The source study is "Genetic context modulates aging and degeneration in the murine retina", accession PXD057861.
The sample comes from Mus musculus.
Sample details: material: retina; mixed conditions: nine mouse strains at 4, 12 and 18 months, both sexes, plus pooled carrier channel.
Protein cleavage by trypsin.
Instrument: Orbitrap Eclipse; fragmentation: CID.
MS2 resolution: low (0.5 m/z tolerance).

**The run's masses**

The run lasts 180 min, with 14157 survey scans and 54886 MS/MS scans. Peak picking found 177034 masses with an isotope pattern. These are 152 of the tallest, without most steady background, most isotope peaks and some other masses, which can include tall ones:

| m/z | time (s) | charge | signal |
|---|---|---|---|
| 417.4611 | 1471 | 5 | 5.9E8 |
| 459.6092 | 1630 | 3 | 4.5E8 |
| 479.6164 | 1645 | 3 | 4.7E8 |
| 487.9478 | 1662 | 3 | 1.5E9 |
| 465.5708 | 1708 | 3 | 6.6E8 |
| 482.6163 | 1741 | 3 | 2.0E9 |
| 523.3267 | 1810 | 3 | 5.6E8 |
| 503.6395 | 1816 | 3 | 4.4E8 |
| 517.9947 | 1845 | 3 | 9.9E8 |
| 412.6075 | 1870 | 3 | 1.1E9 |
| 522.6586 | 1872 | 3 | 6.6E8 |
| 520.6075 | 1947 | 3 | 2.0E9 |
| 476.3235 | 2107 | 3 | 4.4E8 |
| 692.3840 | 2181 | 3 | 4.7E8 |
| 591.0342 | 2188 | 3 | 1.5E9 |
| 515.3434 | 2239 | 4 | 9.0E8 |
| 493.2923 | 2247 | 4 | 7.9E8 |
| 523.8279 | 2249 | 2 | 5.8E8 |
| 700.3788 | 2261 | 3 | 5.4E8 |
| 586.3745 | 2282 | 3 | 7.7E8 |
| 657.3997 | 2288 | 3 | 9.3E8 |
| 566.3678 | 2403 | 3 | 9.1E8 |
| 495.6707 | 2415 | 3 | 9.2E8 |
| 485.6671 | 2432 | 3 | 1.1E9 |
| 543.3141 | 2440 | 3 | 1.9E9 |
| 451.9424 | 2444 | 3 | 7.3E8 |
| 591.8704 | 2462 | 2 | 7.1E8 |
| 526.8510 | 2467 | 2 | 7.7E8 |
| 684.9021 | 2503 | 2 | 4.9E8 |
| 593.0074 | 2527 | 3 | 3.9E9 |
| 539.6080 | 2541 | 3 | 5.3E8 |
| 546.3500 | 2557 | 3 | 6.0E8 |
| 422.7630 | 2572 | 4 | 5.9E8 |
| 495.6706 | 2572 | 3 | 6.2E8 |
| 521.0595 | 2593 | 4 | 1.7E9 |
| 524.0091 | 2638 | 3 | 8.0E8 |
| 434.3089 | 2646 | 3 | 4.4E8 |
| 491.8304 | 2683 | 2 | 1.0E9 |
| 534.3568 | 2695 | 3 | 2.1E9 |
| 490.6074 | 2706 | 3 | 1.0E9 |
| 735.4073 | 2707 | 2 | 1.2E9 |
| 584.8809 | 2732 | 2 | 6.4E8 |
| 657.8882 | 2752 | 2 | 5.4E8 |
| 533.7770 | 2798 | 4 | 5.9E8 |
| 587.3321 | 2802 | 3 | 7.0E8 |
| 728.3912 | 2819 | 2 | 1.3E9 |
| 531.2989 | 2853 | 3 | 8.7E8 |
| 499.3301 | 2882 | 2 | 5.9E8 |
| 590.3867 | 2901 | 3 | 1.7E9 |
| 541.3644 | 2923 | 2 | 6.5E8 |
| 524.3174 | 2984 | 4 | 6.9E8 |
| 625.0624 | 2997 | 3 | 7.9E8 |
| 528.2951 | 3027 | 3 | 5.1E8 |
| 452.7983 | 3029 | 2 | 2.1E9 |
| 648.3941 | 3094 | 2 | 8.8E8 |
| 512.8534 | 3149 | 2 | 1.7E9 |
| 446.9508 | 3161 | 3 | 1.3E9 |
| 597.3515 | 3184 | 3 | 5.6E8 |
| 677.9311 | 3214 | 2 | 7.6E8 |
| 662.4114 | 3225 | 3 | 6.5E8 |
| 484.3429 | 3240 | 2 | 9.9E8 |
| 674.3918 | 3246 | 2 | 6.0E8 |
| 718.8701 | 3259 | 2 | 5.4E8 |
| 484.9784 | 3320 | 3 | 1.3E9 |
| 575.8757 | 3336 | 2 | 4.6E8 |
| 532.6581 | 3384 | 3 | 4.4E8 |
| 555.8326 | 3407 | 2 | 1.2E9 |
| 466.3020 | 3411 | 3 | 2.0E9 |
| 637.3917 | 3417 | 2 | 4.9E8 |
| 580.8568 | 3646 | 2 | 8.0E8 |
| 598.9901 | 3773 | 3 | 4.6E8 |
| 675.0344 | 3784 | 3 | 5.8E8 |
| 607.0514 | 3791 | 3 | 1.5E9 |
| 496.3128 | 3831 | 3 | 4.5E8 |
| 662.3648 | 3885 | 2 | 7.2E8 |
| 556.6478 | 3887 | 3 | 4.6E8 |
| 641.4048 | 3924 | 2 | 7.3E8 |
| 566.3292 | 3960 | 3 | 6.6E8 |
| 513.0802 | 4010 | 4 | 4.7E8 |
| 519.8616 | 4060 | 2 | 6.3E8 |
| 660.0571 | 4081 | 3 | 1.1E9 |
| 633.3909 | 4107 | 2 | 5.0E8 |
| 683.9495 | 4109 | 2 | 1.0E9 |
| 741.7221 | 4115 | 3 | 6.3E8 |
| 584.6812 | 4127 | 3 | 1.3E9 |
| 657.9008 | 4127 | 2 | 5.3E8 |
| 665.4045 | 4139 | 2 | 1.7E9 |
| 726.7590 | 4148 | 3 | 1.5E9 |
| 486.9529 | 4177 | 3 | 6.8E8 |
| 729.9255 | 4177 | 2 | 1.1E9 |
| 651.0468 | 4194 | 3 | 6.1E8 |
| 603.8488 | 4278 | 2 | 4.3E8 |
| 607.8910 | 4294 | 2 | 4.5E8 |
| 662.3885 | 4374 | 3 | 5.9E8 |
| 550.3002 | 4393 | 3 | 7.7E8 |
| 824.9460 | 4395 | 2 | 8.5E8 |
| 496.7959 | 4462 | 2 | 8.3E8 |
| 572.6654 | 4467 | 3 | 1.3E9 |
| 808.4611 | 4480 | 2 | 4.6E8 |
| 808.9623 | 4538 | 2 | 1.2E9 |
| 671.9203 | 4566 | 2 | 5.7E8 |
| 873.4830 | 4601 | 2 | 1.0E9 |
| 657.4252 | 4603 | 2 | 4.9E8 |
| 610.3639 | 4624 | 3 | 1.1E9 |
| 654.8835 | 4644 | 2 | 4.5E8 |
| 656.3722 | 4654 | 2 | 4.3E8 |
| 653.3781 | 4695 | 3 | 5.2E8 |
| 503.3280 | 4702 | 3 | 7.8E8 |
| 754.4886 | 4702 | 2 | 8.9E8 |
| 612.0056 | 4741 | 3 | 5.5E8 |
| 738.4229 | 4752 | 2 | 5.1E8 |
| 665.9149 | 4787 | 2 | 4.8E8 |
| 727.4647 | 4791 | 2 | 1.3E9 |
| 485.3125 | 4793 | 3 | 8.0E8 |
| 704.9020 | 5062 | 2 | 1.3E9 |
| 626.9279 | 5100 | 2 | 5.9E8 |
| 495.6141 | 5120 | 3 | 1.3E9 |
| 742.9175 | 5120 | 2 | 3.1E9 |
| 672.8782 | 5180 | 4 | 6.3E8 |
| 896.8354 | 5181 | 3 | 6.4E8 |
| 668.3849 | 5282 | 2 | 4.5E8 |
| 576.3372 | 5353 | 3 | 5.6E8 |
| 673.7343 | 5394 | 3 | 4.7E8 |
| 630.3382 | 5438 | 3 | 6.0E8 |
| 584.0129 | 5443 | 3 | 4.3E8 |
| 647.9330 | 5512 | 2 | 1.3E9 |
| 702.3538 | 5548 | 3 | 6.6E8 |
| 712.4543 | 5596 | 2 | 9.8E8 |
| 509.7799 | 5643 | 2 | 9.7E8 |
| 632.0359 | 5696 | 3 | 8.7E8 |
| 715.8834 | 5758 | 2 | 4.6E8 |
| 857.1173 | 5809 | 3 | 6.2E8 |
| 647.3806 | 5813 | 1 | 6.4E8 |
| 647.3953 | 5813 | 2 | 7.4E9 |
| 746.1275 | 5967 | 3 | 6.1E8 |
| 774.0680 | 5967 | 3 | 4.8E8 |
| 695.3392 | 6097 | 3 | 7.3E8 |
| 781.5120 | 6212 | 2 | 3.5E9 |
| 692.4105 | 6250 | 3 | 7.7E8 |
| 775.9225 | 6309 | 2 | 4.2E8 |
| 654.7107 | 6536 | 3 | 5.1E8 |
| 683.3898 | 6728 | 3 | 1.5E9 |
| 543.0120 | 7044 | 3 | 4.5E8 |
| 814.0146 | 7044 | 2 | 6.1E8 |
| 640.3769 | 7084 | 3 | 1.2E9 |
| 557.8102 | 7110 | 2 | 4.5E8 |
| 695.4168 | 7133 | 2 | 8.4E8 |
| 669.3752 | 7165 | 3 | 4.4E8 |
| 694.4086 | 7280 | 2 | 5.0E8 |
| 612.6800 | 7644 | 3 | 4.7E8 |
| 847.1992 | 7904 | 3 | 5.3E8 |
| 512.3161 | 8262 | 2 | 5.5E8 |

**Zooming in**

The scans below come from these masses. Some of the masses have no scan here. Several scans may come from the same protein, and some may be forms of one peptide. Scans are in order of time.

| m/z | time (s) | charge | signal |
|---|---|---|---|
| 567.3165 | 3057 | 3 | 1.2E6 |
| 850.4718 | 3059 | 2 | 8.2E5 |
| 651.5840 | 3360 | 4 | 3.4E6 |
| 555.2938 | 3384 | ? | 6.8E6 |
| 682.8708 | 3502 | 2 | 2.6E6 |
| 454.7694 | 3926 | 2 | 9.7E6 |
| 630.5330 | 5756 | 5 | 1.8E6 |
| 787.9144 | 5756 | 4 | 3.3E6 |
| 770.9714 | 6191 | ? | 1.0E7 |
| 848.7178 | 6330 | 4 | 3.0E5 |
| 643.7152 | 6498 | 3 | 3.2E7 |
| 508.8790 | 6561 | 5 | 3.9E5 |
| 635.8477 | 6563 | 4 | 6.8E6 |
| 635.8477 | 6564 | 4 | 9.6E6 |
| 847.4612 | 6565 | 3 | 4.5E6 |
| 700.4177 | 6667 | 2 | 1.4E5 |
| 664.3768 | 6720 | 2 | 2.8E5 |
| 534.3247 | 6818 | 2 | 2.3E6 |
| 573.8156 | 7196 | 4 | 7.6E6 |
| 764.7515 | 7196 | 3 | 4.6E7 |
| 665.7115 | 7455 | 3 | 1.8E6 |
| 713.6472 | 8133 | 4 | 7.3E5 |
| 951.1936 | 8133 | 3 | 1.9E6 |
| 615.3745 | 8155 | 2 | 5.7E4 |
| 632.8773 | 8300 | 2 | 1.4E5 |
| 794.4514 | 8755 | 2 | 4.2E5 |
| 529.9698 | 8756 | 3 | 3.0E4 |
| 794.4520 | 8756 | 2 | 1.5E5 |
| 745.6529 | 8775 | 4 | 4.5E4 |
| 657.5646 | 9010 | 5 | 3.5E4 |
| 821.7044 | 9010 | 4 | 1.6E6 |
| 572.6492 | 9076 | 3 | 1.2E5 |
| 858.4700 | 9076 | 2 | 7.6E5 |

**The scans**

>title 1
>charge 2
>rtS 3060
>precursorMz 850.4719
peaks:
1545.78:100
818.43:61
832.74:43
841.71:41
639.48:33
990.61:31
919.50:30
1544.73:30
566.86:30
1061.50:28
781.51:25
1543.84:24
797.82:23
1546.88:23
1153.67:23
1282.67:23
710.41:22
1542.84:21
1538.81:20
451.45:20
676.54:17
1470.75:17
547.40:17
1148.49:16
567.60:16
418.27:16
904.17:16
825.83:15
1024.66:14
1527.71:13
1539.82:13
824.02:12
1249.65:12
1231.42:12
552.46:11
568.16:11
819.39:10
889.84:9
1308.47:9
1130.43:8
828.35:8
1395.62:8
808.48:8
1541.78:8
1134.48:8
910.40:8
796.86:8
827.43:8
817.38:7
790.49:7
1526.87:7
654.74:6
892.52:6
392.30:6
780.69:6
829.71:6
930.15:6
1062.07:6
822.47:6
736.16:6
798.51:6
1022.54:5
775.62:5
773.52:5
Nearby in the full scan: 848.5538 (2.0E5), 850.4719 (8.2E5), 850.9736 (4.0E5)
Assignments:
b1 418.27
y1 451.45
b2 547.40
y2 552.46
y3 639.48
b3 676.54
y4 710.41
b4-NH3 773.52
y5 781.51
b4 790.49
precursor-H2O(2+) 841.71
y6-H2O 892.52
b5 919.50
b6 990.61
y7 1024.66
b7 1061.50
b8 1148.49
y8 1153.67
b9 1249.65
y9 1282.67
Interpretation: [+304.2071]-LEENEAASTK[+304.2071]
Assignment confidence: very strong

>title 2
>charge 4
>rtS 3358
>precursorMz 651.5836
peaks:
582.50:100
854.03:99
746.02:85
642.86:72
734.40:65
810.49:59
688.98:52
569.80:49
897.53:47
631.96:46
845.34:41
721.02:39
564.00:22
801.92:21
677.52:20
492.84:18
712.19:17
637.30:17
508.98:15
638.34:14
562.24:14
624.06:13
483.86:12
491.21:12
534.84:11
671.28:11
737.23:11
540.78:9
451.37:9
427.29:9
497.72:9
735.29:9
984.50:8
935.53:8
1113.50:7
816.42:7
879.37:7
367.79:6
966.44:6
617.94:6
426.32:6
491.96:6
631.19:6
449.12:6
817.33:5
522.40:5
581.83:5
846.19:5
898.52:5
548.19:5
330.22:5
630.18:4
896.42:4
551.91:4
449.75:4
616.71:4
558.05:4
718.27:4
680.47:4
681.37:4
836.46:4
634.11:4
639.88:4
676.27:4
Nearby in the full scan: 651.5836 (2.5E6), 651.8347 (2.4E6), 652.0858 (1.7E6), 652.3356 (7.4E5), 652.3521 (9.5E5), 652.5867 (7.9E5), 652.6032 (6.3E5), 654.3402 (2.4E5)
Assignments:
y5(2+) 427.29
y1 451.37
b2 491.21
b7(2+) 492.84
y10(3+) 497.72
y6(2+) 508.98
y2 522.40
y11(3+) 540.78
b3 562.24
y12(3+) 569.80
y7(2+) 582.50
y13(3+) 624.06
y8(2+) 631.96
b10(2+) 671.28
b4 677.52
y9(2+) 688.98
b11(2+) 721.02
b5 734.40
b5+i 735.29
y10(2+) 746.02
y11(2+) 810.49
y5-NH3 836.46
y12(2+) 854.03
b6-H2O 879.37
b6 897.53
b6+i 898.52
y13(2+) 935.53
b7-H2O 966.44
b7 984.50
b8 1113.50
Interpretation: [+304.2071]-SVADGYSENNVFYGHHAK[+304.2071]
Assignment confidence: very strong

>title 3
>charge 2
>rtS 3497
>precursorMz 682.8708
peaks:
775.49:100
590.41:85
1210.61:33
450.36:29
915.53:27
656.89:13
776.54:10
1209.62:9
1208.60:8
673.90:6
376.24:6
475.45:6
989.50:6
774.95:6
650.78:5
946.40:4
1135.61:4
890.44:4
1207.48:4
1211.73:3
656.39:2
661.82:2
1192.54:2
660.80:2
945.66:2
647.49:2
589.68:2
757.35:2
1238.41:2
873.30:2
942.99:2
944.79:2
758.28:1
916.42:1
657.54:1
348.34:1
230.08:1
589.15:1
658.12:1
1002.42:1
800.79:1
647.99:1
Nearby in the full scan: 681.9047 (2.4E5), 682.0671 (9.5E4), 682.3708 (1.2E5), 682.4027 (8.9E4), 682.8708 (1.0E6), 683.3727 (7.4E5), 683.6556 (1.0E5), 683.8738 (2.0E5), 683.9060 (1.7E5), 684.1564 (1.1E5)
Assignments:
b1 376.24
y4 450.36
b2 475.45
b3 590.41
precursor-H2O(2+) 673.90
y7 775.49
y7+i 776.54
y8 890.44
b6 915.53
b6+i 916.42
y9 989.50
Interpretation: [+304.2071]-AVDPLDSTSR
Assignment confidence: very strong

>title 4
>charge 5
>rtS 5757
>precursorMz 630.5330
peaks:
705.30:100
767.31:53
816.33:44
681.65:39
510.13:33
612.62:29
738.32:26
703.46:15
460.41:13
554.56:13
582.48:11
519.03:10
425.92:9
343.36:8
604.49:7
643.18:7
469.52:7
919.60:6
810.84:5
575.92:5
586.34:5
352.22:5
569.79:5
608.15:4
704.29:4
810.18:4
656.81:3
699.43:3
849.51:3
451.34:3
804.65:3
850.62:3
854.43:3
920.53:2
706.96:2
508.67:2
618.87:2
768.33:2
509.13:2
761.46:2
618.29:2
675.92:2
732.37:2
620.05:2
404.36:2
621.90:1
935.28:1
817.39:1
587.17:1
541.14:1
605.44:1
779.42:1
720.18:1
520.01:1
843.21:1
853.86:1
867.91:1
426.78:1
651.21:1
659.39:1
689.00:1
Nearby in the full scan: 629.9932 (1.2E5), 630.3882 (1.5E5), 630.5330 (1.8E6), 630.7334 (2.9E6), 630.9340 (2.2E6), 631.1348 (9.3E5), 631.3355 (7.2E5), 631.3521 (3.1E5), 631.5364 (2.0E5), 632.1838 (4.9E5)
Assignments:
b5(2+) 425.92
y1 451.34
b7(2+) 519.03
b8(2+) 554.56
y7(2+) 582.48
b3-H2O 586.34
b3-H2O+i 587.17
b3 604.49
b3+i 605.44
y15(3+) 681.65
b4 703.46
b4+i 704.29
y16(3+) 705.30
y17(3+) 738.32
y18(3+) 767.31
y19(3+) 816.33
b6-H2O 919.60
b6-H2O+i 920.53
Interpretation: [+304.2071]-VVTVFSVADGYSENNVFYGHHAK[+304.2071]
Assignment confidence: very strong

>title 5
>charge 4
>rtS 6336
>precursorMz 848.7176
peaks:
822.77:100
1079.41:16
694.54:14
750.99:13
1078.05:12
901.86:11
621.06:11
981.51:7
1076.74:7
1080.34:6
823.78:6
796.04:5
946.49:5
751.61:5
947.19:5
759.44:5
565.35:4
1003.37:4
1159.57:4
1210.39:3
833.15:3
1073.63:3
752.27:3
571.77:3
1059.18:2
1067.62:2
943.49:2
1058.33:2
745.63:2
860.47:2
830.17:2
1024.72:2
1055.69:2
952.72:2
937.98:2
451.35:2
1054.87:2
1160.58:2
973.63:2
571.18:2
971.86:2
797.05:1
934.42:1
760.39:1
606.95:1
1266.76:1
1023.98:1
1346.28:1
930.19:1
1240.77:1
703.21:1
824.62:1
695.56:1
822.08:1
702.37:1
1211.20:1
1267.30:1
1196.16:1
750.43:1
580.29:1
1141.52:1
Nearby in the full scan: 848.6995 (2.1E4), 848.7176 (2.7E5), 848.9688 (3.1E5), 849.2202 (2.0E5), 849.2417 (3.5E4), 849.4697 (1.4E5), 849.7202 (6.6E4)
Assignments:
y2 565.35
b6(2+) 621.06
b7(2+) 694.54
y12(2+) 745.63
b8(2+) 750.99
y4 759.44
y4+i 760.39
y13(2+) 796.04
y5 860.47
b10(2+) 901.86
y15(2+) 946.49
y17(2+) 1076.74
y8 1159.57
y8+i 1160.58
b17(2+) 1210.39
Interpretation: [+304.2071]-EK[+304.2071]FGAVFLWDTGSSVGEITGHNK[+304.2071]
Assignment confidence: very strong

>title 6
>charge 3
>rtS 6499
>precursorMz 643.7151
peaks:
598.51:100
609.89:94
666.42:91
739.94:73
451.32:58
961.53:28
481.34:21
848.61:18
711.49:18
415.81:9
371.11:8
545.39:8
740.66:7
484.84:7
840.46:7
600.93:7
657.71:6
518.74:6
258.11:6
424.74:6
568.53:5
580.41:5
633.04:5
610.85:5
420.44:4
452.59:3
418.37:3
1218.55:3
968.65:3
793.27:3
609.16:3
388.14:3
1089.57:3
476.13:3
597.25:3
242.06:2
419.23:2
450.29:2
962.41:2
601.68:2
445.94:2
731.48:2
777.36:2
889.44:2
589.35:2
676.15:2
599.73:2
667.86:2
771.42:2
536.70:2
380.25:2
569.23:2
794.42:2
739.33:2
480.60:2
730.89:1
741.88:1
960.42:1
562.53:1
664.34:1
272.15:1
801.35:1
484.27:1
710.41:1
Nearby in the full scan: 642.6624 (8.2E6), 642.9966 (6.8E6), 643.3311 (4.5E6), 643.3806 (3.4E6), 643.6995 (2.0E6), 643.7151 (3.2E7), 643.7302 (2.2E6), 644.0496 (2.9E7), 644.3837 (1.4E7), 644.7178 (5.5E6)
Assignments:
b1 418.37
y4(2+) 420.44
y1 451.32
b6(2+) 481.34
y5(2+) 484.84
y2-H2O 580.41
y2 598.51
b8-H2O(2+) 600.93
b8(2+) 609.89
b9(2+) 666.42
y3 711.49
b10(2+) 739.94
b6 961.53
b6+i 962.41
y5 968.65
b8 1218.55
Interpretation: [+304.2071]-LQSLQSEQLFK[+304.2071]
Assignment confidence: moderate
Other contenders: [+304.2071]-LQSLQSELQFK[+304.2071] (very weak)
Two adjacent residues could be the other way round.

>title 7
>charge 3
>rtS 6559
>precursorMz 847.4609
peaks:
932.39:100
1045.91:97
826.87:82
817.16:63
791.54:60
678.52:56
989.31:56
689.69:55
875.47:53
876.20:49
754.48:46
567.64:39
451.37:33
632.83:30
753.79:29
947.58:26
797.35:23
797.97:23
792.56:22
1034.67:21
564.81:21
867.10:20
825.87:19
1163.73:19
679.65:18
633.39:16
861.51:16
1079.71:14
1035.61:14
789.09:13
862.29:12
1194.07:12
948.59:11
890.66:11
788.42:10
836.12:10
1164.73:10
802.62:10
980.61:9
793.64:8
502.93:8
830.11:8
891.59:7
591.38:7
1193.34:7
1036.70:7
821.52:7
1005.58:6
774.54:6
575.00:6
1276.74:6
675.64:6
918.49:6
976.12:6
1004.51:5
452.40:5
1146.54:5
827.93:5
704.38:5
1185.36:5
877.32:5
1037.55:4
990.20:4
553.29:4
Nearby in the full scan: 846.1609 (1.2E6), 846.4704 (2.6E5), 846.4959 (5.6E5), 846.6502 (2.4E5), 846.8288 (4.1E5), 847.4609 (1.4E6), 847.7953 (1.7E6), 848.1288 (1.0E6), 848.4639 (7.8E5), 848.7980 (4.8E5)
Assignments:
y1 451.37
y1+i 452.40
b6(2+) 502.93
b7(2+) 567.64
b3 591.38
b8(2+) 632.83
y3 678.52
y3+i 679.65
b9(2+) 689.69
b4 704.38
b10(2+) 753.79
y4-NH3 774.54
b11-H2O(2+) 788.42
y4 791.54
y4+i 792.56
b11(2+) 797.35
b12(2+) 825.87
b13(2+) 875.47
y5 890.66
y5+i 891.59
b14(2+) 932.39
y6 947.58
y6+i 948.59
b15(2+) 989.31
b6 1004.51
y7 1034.67
y7+i 1035.61
b16(2+) 1045.91
y8 1163.73
y8+i 1164.73
y9 1276.74
Interpretation: [+304.2071]-GNDLYHEMIESGVINLK[+304.2071]
Assignment confidence: very strong

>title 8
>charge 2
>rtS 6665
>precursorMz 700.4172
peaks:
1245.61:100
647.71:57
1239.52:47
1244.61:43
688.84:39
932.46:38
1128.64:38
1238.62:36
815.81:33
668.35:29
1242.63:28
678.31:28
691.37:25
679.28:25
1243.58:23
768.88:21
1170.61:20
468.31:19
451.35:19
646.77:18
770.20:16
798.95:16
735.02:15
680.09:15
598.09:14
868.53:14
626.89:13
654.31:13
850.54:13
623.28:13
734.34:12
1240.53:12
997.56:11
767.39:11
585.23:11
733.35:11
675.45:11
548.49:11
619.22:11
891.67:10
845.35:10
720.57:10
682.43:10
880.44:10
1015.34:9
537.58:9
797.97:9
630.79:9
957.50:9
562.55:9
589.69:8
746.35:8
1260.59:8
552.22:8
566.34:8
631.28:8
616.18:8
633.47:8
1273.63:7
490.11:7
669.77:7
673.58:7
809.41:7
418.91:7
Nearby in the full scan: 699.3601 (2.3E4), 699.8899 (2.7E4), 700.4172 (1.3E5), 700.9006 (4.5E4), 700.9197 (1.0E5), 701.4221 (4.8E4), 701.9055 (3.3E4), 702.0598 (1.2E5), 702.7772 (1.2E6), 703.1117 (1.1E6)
Assignments:
b1 468.31
y5-NH3 616.18
y5 633.47
b3 654.31
precursor-H2O(2+) 691.37
y6 746.35
b4 767.39
y7 845.35
b5-H2O 850.54
b5 868.53
y8 932.46
b6-H2O 997.56
b7 1128.64
Interpretation: [+304.2071]-YSVLTFLPR
Assignment confidence: very strong

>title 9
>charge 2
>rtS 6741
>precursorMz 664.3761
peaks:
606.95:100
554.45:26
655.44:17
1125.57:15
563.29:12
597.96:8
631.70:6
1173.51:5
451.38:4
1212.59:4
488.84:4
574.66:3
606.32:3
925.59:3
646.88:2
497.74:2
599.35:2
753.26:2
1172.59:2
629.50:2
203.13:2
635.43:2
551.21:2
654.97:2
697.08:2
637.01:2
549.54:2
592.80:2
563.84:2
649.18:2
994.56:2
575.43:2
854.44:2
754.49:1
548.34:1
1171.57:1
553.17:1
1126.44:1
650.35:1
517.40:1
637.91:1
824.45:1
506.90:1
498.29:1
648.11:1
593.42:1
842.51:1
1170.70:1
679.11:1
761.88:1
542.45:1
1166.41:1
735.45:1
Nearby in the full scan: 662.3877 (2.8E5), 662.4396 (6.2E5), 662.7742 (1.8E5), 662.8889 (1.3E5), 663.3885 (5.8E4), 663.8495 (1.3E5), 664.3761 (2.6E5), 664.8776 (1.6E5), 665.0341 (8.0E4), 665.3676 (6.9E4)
Assignments: none
Interpretation: unknown

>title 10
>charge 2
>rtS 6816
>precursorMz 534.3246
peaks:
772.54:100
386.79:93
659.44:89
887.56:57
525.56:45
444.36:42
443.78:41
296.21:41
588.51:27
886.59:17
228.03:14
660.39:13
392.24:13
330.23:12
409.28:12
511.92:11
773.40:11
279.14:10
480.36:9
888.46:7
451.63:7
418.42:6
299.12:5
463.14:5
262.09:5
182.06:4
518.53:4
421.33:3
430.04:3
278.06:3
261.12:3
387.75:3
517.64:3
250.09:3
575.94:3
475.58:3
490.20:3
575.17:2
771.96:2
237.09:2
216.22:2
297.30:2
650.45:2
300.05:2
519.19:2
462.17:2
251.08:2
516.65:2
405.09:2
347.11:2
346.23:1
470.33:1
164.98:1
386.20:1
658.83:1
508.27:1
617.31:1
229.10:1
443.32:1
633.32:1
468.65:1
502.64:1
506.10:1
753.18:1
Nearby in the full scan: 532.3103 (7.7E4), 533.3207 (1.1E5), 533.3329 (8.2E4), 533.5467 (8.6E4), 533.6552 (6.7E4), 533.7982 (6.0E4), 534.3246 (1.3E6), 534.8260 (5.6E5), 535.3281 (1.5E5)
Assignments:
y1 182.06
y2-NH3 279.14
y2 296.21
y3-NH3 392.24
y3 409.28
b1 418.42
y4 480.36
precursor-H2O(2+) 525.56
b3 588.51
y6 650.45
b4 659.44
b4+i 660.39
b5 772.54
b5+i 773.40
b6 886.59
Interpretation: [+304.2071]-LGLALNY
Assignment confidence: very strong

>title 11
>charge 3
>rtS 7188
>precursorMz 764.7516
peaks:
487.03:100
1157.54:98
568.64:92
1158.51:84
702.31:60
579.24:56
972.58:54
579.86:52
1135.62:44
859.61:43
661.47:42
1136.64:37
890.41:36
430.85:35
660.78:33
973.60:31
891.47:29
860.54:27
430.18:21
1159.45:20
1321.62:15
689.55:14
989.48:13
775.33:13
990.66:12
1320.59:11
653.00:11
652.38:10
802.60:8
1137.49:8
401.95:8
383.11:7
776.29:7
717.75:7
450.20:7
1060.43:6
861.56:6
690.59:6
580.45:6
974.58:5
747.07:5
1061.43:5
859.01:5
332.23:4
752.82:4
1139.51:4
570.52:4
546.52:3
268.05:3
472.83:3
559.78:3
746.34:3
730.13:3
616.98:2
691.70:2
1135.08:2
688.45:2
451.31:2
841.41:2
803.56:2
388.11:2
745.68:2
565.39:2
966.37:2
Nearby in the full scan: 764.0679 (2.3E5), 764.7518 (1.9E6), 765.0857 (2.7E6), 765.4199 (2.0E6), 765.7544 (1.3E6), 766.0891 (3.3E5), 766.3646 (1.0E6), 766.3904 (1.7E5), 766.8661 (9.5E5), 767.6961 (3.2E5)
Against scan 3, the neutral mass is about 927.51 Da heavier. Recurring here: that scan's y4, y7, y8 and y9.
Assignments:
b6(2+) 430.18
y4 450.20
y4+i 451.31
y5 565.39
y11(2+) 579.24
b9(2+) 616.98
b10(2+) 652.38
y12(2+) 660.78
b4 689.55
b4+i 690.59
b11(2+) 702.31
y14(2+) 746.34
y7 775.33
y7+i 776.29
b6-H2O 841.41
b6 859.61
b6+i 860.54
y8 890.41
b7 972.58
b7+i 973.60
y9 989.48
y10 1060.43
y10+i 1061.43
b8 1135.62
b8+i 1136.64
y11-H2O 1139.51
y11 1157.54
y11+i 1158.51
y12 1320.59
Interpretation: [+304.2071]-AIAELGIYPAVDPLDSTSR
Assignment confidence: very strong

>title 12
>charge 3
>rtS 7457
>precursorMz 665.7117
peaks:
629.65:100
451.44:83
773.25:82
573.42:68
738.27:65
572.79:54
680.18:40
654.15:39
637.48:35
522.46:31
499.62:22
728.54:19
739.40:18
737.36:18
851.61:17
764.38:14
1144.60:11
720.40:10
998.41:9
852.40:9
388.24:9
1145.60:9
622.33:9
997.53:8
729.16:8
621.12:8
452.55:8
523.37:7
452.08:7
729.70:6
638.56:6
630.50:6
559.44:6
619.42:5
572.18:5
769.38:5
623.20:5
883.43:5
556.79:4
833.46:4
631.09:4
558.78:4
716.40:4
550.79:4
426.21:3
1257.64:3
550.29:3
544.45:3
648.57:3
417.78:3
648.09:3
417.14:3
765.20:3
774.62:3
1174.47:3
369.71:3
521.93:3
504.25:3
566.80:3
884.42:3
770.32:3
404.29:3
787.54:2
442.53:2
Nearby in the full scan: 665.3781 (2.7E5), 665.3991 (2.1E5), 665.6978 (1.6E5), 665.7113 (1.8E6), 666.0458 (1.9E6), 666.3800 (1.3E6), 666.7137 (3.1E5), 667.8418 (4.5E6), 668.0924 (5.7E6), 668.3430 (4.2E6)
Assignments:
b1 404.29
y1 451.44
b6(2+) or y6(2+) 499.62
y2 522.46
y2+i 523.37
y7(2+) 556.79
b7(2+) 572.79
y3-H2O 619.42
b3 622.33
b3+i 623.20
b8(2+) 629.65
y3 637.48
y3+i 638.56
b9(2+) 680.18
y4-H2O 720.40
b10-H2O(2+) 728.54
b10(2+) 737.36
y4 738.27
y4+i 739.40
b11-H2O(2+) or b11-NH3(2+) 764.38
b4 769.38
b4+i 770.32
b11(2+) 773.25
y5-H2O 833.46
y5 851.61
b5 883.43
b5+i 884.42
b6 997.53
y6 998.41
b7 1144.60
b7+i 1145.60
b8 1257.64
Interpretation: [+304.2071]-VAFFNNFLTDAK[+304.2071]
Assignment confidence: very strong

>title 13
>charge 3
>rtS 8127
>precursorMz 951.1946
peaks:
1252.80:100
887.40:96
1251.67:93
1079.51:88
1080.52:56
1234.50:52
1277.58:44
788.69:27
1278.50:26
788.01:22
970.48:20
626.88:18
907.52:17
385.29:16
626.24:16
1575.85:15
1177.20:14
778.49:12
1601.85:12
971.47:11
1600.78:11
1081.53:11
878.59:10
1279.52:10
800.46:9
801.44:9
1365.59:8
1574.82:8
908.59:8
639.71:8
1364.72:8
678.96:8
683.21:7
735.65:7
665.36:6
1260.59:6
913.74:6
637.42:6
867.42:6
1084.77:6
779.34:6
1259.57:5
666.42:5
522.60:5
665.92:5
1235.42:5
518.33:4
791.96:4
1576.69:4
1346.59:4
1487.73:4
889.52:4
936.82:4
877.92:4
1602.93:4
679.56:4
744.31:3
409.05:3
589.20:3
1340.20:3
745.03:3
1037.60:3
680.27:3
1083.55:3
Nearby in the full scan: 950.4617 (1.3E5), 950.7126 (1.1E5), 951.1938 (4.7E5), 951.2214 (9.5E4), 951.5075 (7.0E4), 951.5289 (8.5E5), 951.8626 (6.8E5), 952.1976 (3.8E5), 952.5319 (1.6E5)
Assignments:
y3 385.29
b2 518.33
y11(2+) 626.24
b3 665.36
b11(2+) 744.31
b4 778.49
b4+i 779.34
y14(2+) 788.01
b12-H2O(2+) 791.96
y6 800.46
y16(2+) 887.40
b5-H2O 889.52
b5 907.52
b5+i 908.59
y8 970.48
y8+i 971.47
y19(2+) 1037.60
b7 1079.51
b7+i 1080.52
y9 1083.55
b20(2+) 1234.50
y11 1251.67
b9-H2O 1259.57
b9-NH3 1260.59
b9 1277.58
b9+i 1278.50
y12 1364.72
y12+i 1365.59
b11 1487.73
y14 1574.82
b12 1600.78
b12+i 1601.85
Interpretation: [+304.2071]-VNFLEGDPTPLLPALGLYHDPLR
Assignment confidence: very strong

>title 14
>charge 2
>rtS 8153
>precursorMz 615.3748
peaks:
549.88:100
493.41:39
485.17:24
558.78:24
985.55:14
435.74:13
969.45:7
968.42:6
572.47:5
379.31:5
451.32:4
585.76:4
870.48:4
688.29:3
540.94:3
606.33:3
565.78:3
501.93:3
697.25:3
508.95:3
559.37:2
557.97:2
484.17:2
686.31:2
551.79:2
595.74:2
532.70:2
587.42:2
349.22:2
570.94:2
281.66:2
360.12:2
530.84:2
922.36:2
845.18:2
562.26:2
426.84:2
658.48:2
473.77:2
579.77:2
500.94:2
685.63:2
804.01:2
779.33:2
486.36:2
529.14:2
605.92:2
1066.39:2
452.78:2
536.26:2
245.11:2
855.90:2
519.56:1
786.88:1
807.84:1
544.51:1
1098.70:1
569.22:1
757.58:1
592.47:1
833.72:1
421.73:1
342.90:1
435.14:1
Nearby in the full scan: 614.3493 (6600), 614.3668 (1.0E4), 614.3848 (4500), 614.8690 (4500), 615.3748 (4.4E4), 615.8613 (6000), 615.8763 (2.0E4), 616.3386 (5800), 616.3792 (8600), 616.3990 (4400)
Assignments:
b3 572.47
precursor-H2O(2+) 606.33
b4 686.31
b6 870.48
b7-NH3 968.42
b7 985.55
Interpretation: [+304.2071]-GPLNAIDLL
Assignment confidence: strong

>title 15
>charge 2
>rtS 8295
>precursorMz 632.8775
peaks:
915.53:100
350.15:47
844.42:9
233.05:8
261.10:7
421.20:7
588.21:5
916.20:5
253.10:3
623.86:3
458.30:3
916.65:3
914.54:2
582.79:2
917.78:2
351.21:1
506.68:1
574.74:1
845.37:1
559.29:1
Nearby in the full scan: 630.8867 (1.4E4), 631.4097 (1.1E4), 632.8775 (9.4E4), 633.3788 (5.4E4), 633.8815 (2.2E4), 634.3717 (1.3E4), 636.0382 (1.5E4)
Assignments:
y2 253.10
y3 350.15
y3+i 351.21
y4 421.20
precursor-H2O(2+) 623.86
b5 844.42
b5+i 845.37
b6 915.53
Interpretation: [+304.2071]-VVDLLAPYA
Assignment confidence: strong

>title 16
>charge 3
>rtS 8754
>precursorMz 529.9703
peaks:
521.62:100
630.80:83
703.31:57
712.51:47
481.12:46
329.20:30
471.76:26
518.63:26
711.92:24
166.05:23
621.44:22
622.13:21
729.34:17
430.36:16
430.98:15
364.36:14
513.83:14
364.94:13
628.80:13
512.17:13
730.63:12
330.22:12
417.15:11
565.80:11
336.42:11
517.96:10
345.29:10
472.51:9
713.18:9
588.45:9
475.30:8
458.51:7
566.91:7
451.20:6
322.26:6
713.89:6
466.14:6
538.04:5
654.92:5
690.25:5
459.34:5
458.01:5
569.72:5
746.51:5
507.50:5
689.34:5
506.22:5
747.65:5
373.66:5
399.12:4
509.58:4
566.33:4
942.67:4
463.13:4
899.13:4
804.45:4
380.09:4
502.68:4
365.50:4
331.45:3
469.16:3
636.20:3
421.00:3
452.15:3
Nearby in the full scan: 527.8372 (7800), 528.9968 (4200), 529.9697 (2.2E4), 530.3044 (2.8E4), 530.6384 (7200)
Assignments:
y1 166.05
y2 329.20
b4(2+) 345.29
b6(2+) 430.36
b7-H2O(2+) 471.76
b2 475.30
b7(2+) 481.12
b8-H2O(2+) 521.62
b9(2+) 565.80
b3 588.45
b10-H2O(2+) 621.44
b10(2+) 630.80
b4 689.34
b11-H2O(2+) 703.31
b11(2+) 711.92
y6 729.34
b5 746.51
Interpretation: [+304.2071]-VALTGLTVAEYF
Assignment confidence: strong

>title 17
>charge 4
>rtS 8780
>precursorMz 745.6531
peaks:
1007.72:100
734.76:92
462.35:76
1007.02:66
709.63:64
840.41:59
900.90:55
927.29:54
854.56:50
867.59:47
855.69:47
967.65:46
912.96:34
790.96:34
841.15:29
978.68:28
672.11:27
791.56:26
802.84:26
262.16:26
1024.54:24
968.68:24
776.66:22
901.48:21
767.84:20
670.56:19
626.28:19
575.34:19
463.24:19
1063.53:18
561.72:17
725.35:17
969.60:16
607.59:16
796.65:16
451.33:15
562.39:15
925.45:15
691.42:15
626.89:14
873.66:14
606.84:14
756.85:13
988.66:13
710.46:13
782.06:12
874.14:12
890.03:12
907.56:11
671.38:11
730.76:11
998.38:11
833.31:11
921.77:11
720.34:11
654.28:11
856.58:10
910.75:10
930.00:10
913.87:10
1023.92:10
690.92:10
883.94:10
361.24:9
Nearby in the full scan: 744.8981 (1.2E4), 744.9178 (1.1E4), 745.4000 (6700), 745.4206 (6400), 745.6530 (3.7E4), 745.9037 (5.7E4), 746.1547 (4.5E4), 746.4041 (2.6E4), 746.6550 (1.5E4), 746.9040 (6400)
Assignments:
y2 262.16
y3 361.24
y4 462.35
y4+i 463.24
y5 575.34
b6 670.56
y16(3+) 709.63
y11(2+) 790.96
b8 854.56
y13(2+) 912.96
y22(3+) 927.29
b9 967.65
b9+i 968.68
y14(2+) 978.68
y15(2+) 1007.02
y6 1007.72
y16(2+) 1063.53
Interpretation: SLQDIIAILGMDELSEEDK[+304.2071]LTVSR
Assignment confidence: very strong

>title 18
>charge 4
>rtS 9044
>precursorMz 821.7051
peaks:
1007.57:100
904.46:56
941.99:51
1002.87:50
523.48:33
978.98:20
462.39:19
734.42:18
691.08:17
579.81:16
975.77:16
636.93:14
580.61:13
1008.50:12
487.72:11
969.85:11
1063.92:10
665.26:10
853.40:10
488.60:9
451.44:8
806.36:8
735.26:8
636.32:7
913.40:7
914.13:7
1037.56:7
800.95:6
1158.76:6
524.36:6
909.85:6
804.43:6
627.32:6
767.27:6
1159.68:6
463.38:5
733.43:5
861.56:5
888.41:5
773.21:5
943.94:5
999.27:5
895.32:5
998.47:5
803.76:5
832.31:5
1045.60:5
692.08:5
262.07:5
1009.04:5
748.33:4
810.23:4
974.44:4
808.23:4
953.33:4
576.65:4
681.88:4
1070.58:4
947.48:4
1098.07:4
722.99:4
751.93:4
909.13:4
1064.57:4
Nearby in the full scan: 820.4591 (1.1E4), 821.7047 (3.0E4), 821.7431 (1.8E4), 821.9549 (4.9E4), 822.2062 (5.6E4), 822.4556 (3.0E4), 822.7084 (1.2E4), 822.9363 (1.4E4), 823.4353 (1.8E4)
Compared with scan 17, this peptide measures about 304.21 Da heavier. Recurring here: that scan's y2, y4, y6, y14(2+) and y16(2+). Moved by the same mass: scan 17's b6 to 974.44, b8 to 1158.76.
Assignments:
y2 262.07
y4 462.39
y4+i 463.38
b7(2+) 523.48
b8(2+) 579.81
y9(2+) 691.08
y10(2+) 734.42
b4 748.33
b5 861.56
b14(2+) 909.13
b6 974.44
y14(2+) 978.98
y6 1007.57
y6+i 1008.50
b7 1045.60
y16(2+) 1063.92
b8 1158.76
b8+i 1159.68
Interpretation: [+304.2071]-SLQDIIAILGMDELSEEDK[+304.2071]LTVSR
Assignment confidence: very strong

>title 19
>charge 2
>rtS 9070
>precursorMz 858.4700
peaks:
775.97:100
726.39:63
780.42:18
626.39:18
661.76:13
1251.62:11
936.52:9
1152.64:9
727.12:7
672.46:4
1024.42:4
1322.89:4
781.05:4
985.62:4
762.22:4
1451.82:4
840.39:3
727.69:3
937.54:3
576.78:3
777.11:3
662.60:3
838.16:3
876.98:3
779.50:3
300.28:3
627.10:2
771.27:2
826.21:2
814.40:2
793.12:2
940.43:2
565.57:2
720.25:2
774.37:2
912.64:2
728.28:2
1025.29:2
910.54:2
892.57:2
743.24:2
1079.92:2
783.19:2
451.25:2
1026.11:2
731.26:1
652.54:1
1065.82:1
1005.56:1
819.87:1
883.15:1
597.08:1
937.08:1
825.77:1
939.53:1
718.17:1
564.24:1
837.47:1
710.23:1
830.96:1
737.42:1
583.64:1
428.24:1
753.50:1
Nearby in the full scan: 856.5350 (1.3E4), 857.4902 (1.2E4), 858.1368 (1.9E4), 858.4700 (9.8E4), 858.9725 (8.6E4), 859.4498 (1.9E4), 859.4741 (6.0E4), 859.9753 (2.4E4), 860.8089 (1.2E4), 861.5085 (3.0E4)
Assignments:
b4 780.42
y8 936.52
b7 1152.64
b8 1251.62
b9 1322.89
b10 1451.82
Interpretation: [+304.2071]-FLSQPFQVAEVF
Assignment confidence: strong

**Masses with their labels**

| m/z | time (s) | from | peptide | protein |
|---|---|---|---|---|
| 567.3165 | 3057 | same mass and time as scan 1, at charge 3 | [+304.2071]-LEENEAASTK[+304.2071] | Uba2 |
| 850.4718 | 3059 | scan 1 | [+304.2071]-LEENEAASTK[+304.2071] | Uba2 |
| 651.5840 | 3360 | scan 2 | [+304.2071]-SVADGYSENNVFYGHHAK[+304.2071] | Wdr1 |
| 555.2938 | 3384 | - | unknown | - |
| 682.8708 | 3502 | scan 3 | [+304.2071]-AVDPLDSTSR | Atp5f1b |
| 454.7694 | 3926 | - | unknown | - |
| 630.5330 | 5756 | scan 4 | [+304.2071]-VVTVFSVADGYSENNVFYGHHAK[+304.2071] | Wdr1 |
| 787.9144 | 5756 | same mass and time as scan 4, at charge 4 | [+304.2071]-VVTVFSVADGYSENNVFYGHHAK[+304.2071] | Wdr1 |
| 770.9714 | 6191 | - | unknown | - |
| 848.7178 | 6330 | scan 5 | [+304.2071]-EK[+304.2071]FGAVFLWDTGSSVGEITGHNK[+304.2071] | Wdr1 |
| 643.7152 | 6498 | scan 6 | [+304.2071]-LQSLQSEQLFK[+304.2071] (uncertain) | - |
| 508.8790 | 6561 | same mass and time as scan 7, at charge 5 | [+304.2071]-GNDLYHEMIESGVINLK[+304.2071] | Atp5f1b |
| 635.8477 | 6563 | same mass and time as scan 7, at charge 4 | [+304.2071]-GNDLYHEMIESGVINLK[+304.2071] | Atp5f1b |
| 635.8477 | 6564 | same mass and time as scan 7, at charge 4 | [+304.2071]-GNDLYHEMIESGVINLK[+304.2071] | Atp5f1b |
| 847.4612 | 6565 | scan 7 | [+304.2071]-GNDLYHEMIESGVINLK[+304.2071] | Atp5f1b |
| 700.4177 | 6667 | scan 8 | [+304.2071]-YSVLTFLPR | Atp8a2 |
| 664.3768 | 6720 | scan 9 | unknown | - |
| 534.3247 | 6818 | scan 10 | [+304.2071]-LGLALNY | Ywhag |
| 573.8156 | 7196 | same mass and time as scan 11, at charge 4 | [+304.2071]-AIAELGIYPAVDPLDSTSR | Atp5f1b |
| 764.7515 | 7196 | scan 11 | [+304.2071]-AIAELGIYPAVDPLDSTSR | Atp5f1b |
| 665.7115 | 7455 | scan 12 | [+304.2071]-VAFFNNFLTDAK[+304.2071] | Srrt |
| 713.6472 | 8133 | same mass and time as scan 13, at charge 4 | [+304.2071]-VNFLEGDPTPLLPALGLYHDPLR | Kcnb1 |
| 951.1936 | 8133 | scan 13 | [+304.2071]-VNFLEGDPTPLLPALGLYHDPLR | Kcnb1 |
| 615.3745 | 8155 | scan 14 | [+304.2071]-GPLNAIDLL | Kcnb1 |
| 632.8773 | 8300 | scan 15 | [+304.2071]-VVDLLAPYA | Atp5f1b |
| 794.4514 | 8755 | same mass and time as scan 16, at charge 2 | [+304.2071]-VALTGLTVAEYF | Atp5f1b |
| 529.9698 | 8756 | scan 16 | [+304.2071]-VALTGLTVAEYF | Atp5f1b |
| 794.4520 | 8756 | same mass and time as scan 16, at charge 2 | [+304.2071]-VALTGLTVAEYF | Atp5f1b |
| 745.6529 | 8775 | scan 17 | SLQDIIAILGMDELSEEDK[+304.2071]LTVSR | Atp5f1b |
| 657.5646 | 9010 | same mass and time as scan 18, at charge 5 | [+304.2071]-SLQDIIAILGMDELSEEDK[+304.2071]LTVSR | Atp5f1b |
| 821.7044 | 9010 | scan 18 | [+304.2071]-SLQDIIAILGMDELSEEDK[+304.2071]LTVSR | Atp5f1b |
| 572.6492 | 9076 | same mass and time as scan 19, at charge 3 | [+304.2071]-FLSQPFQVAEVF | Atp5f1b |
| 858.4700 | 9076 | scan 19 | [+304.2071]-FLSQPFQVAEVF | Atp5f1b |

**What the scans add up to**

- Scans 2, 4 and 5: 3 peptides of WD repeat-containing protein 1 (Wdr1, O88342). These scans cover residues 125-147 and 512-534 of its 606 residues.
- Scans 3, 7, 11, 15, 16, 17, 18 and 19: 7 peptides of ATP synthase F(1) complex catalytic subunit beta, mitochondrial (Atp5f1b, P56480). These scans cover residues 189-197, 243-259, 282-293, 388-406, 433-456 and 463-474 of its 529 residues.
- Scans 13 and 14: 2 peptides of Potassium voltage-gated channel subfamily B member 1 (Kcnb1, Q03717). These scans cover residues 260-268 and 673-695 of its 857 residues.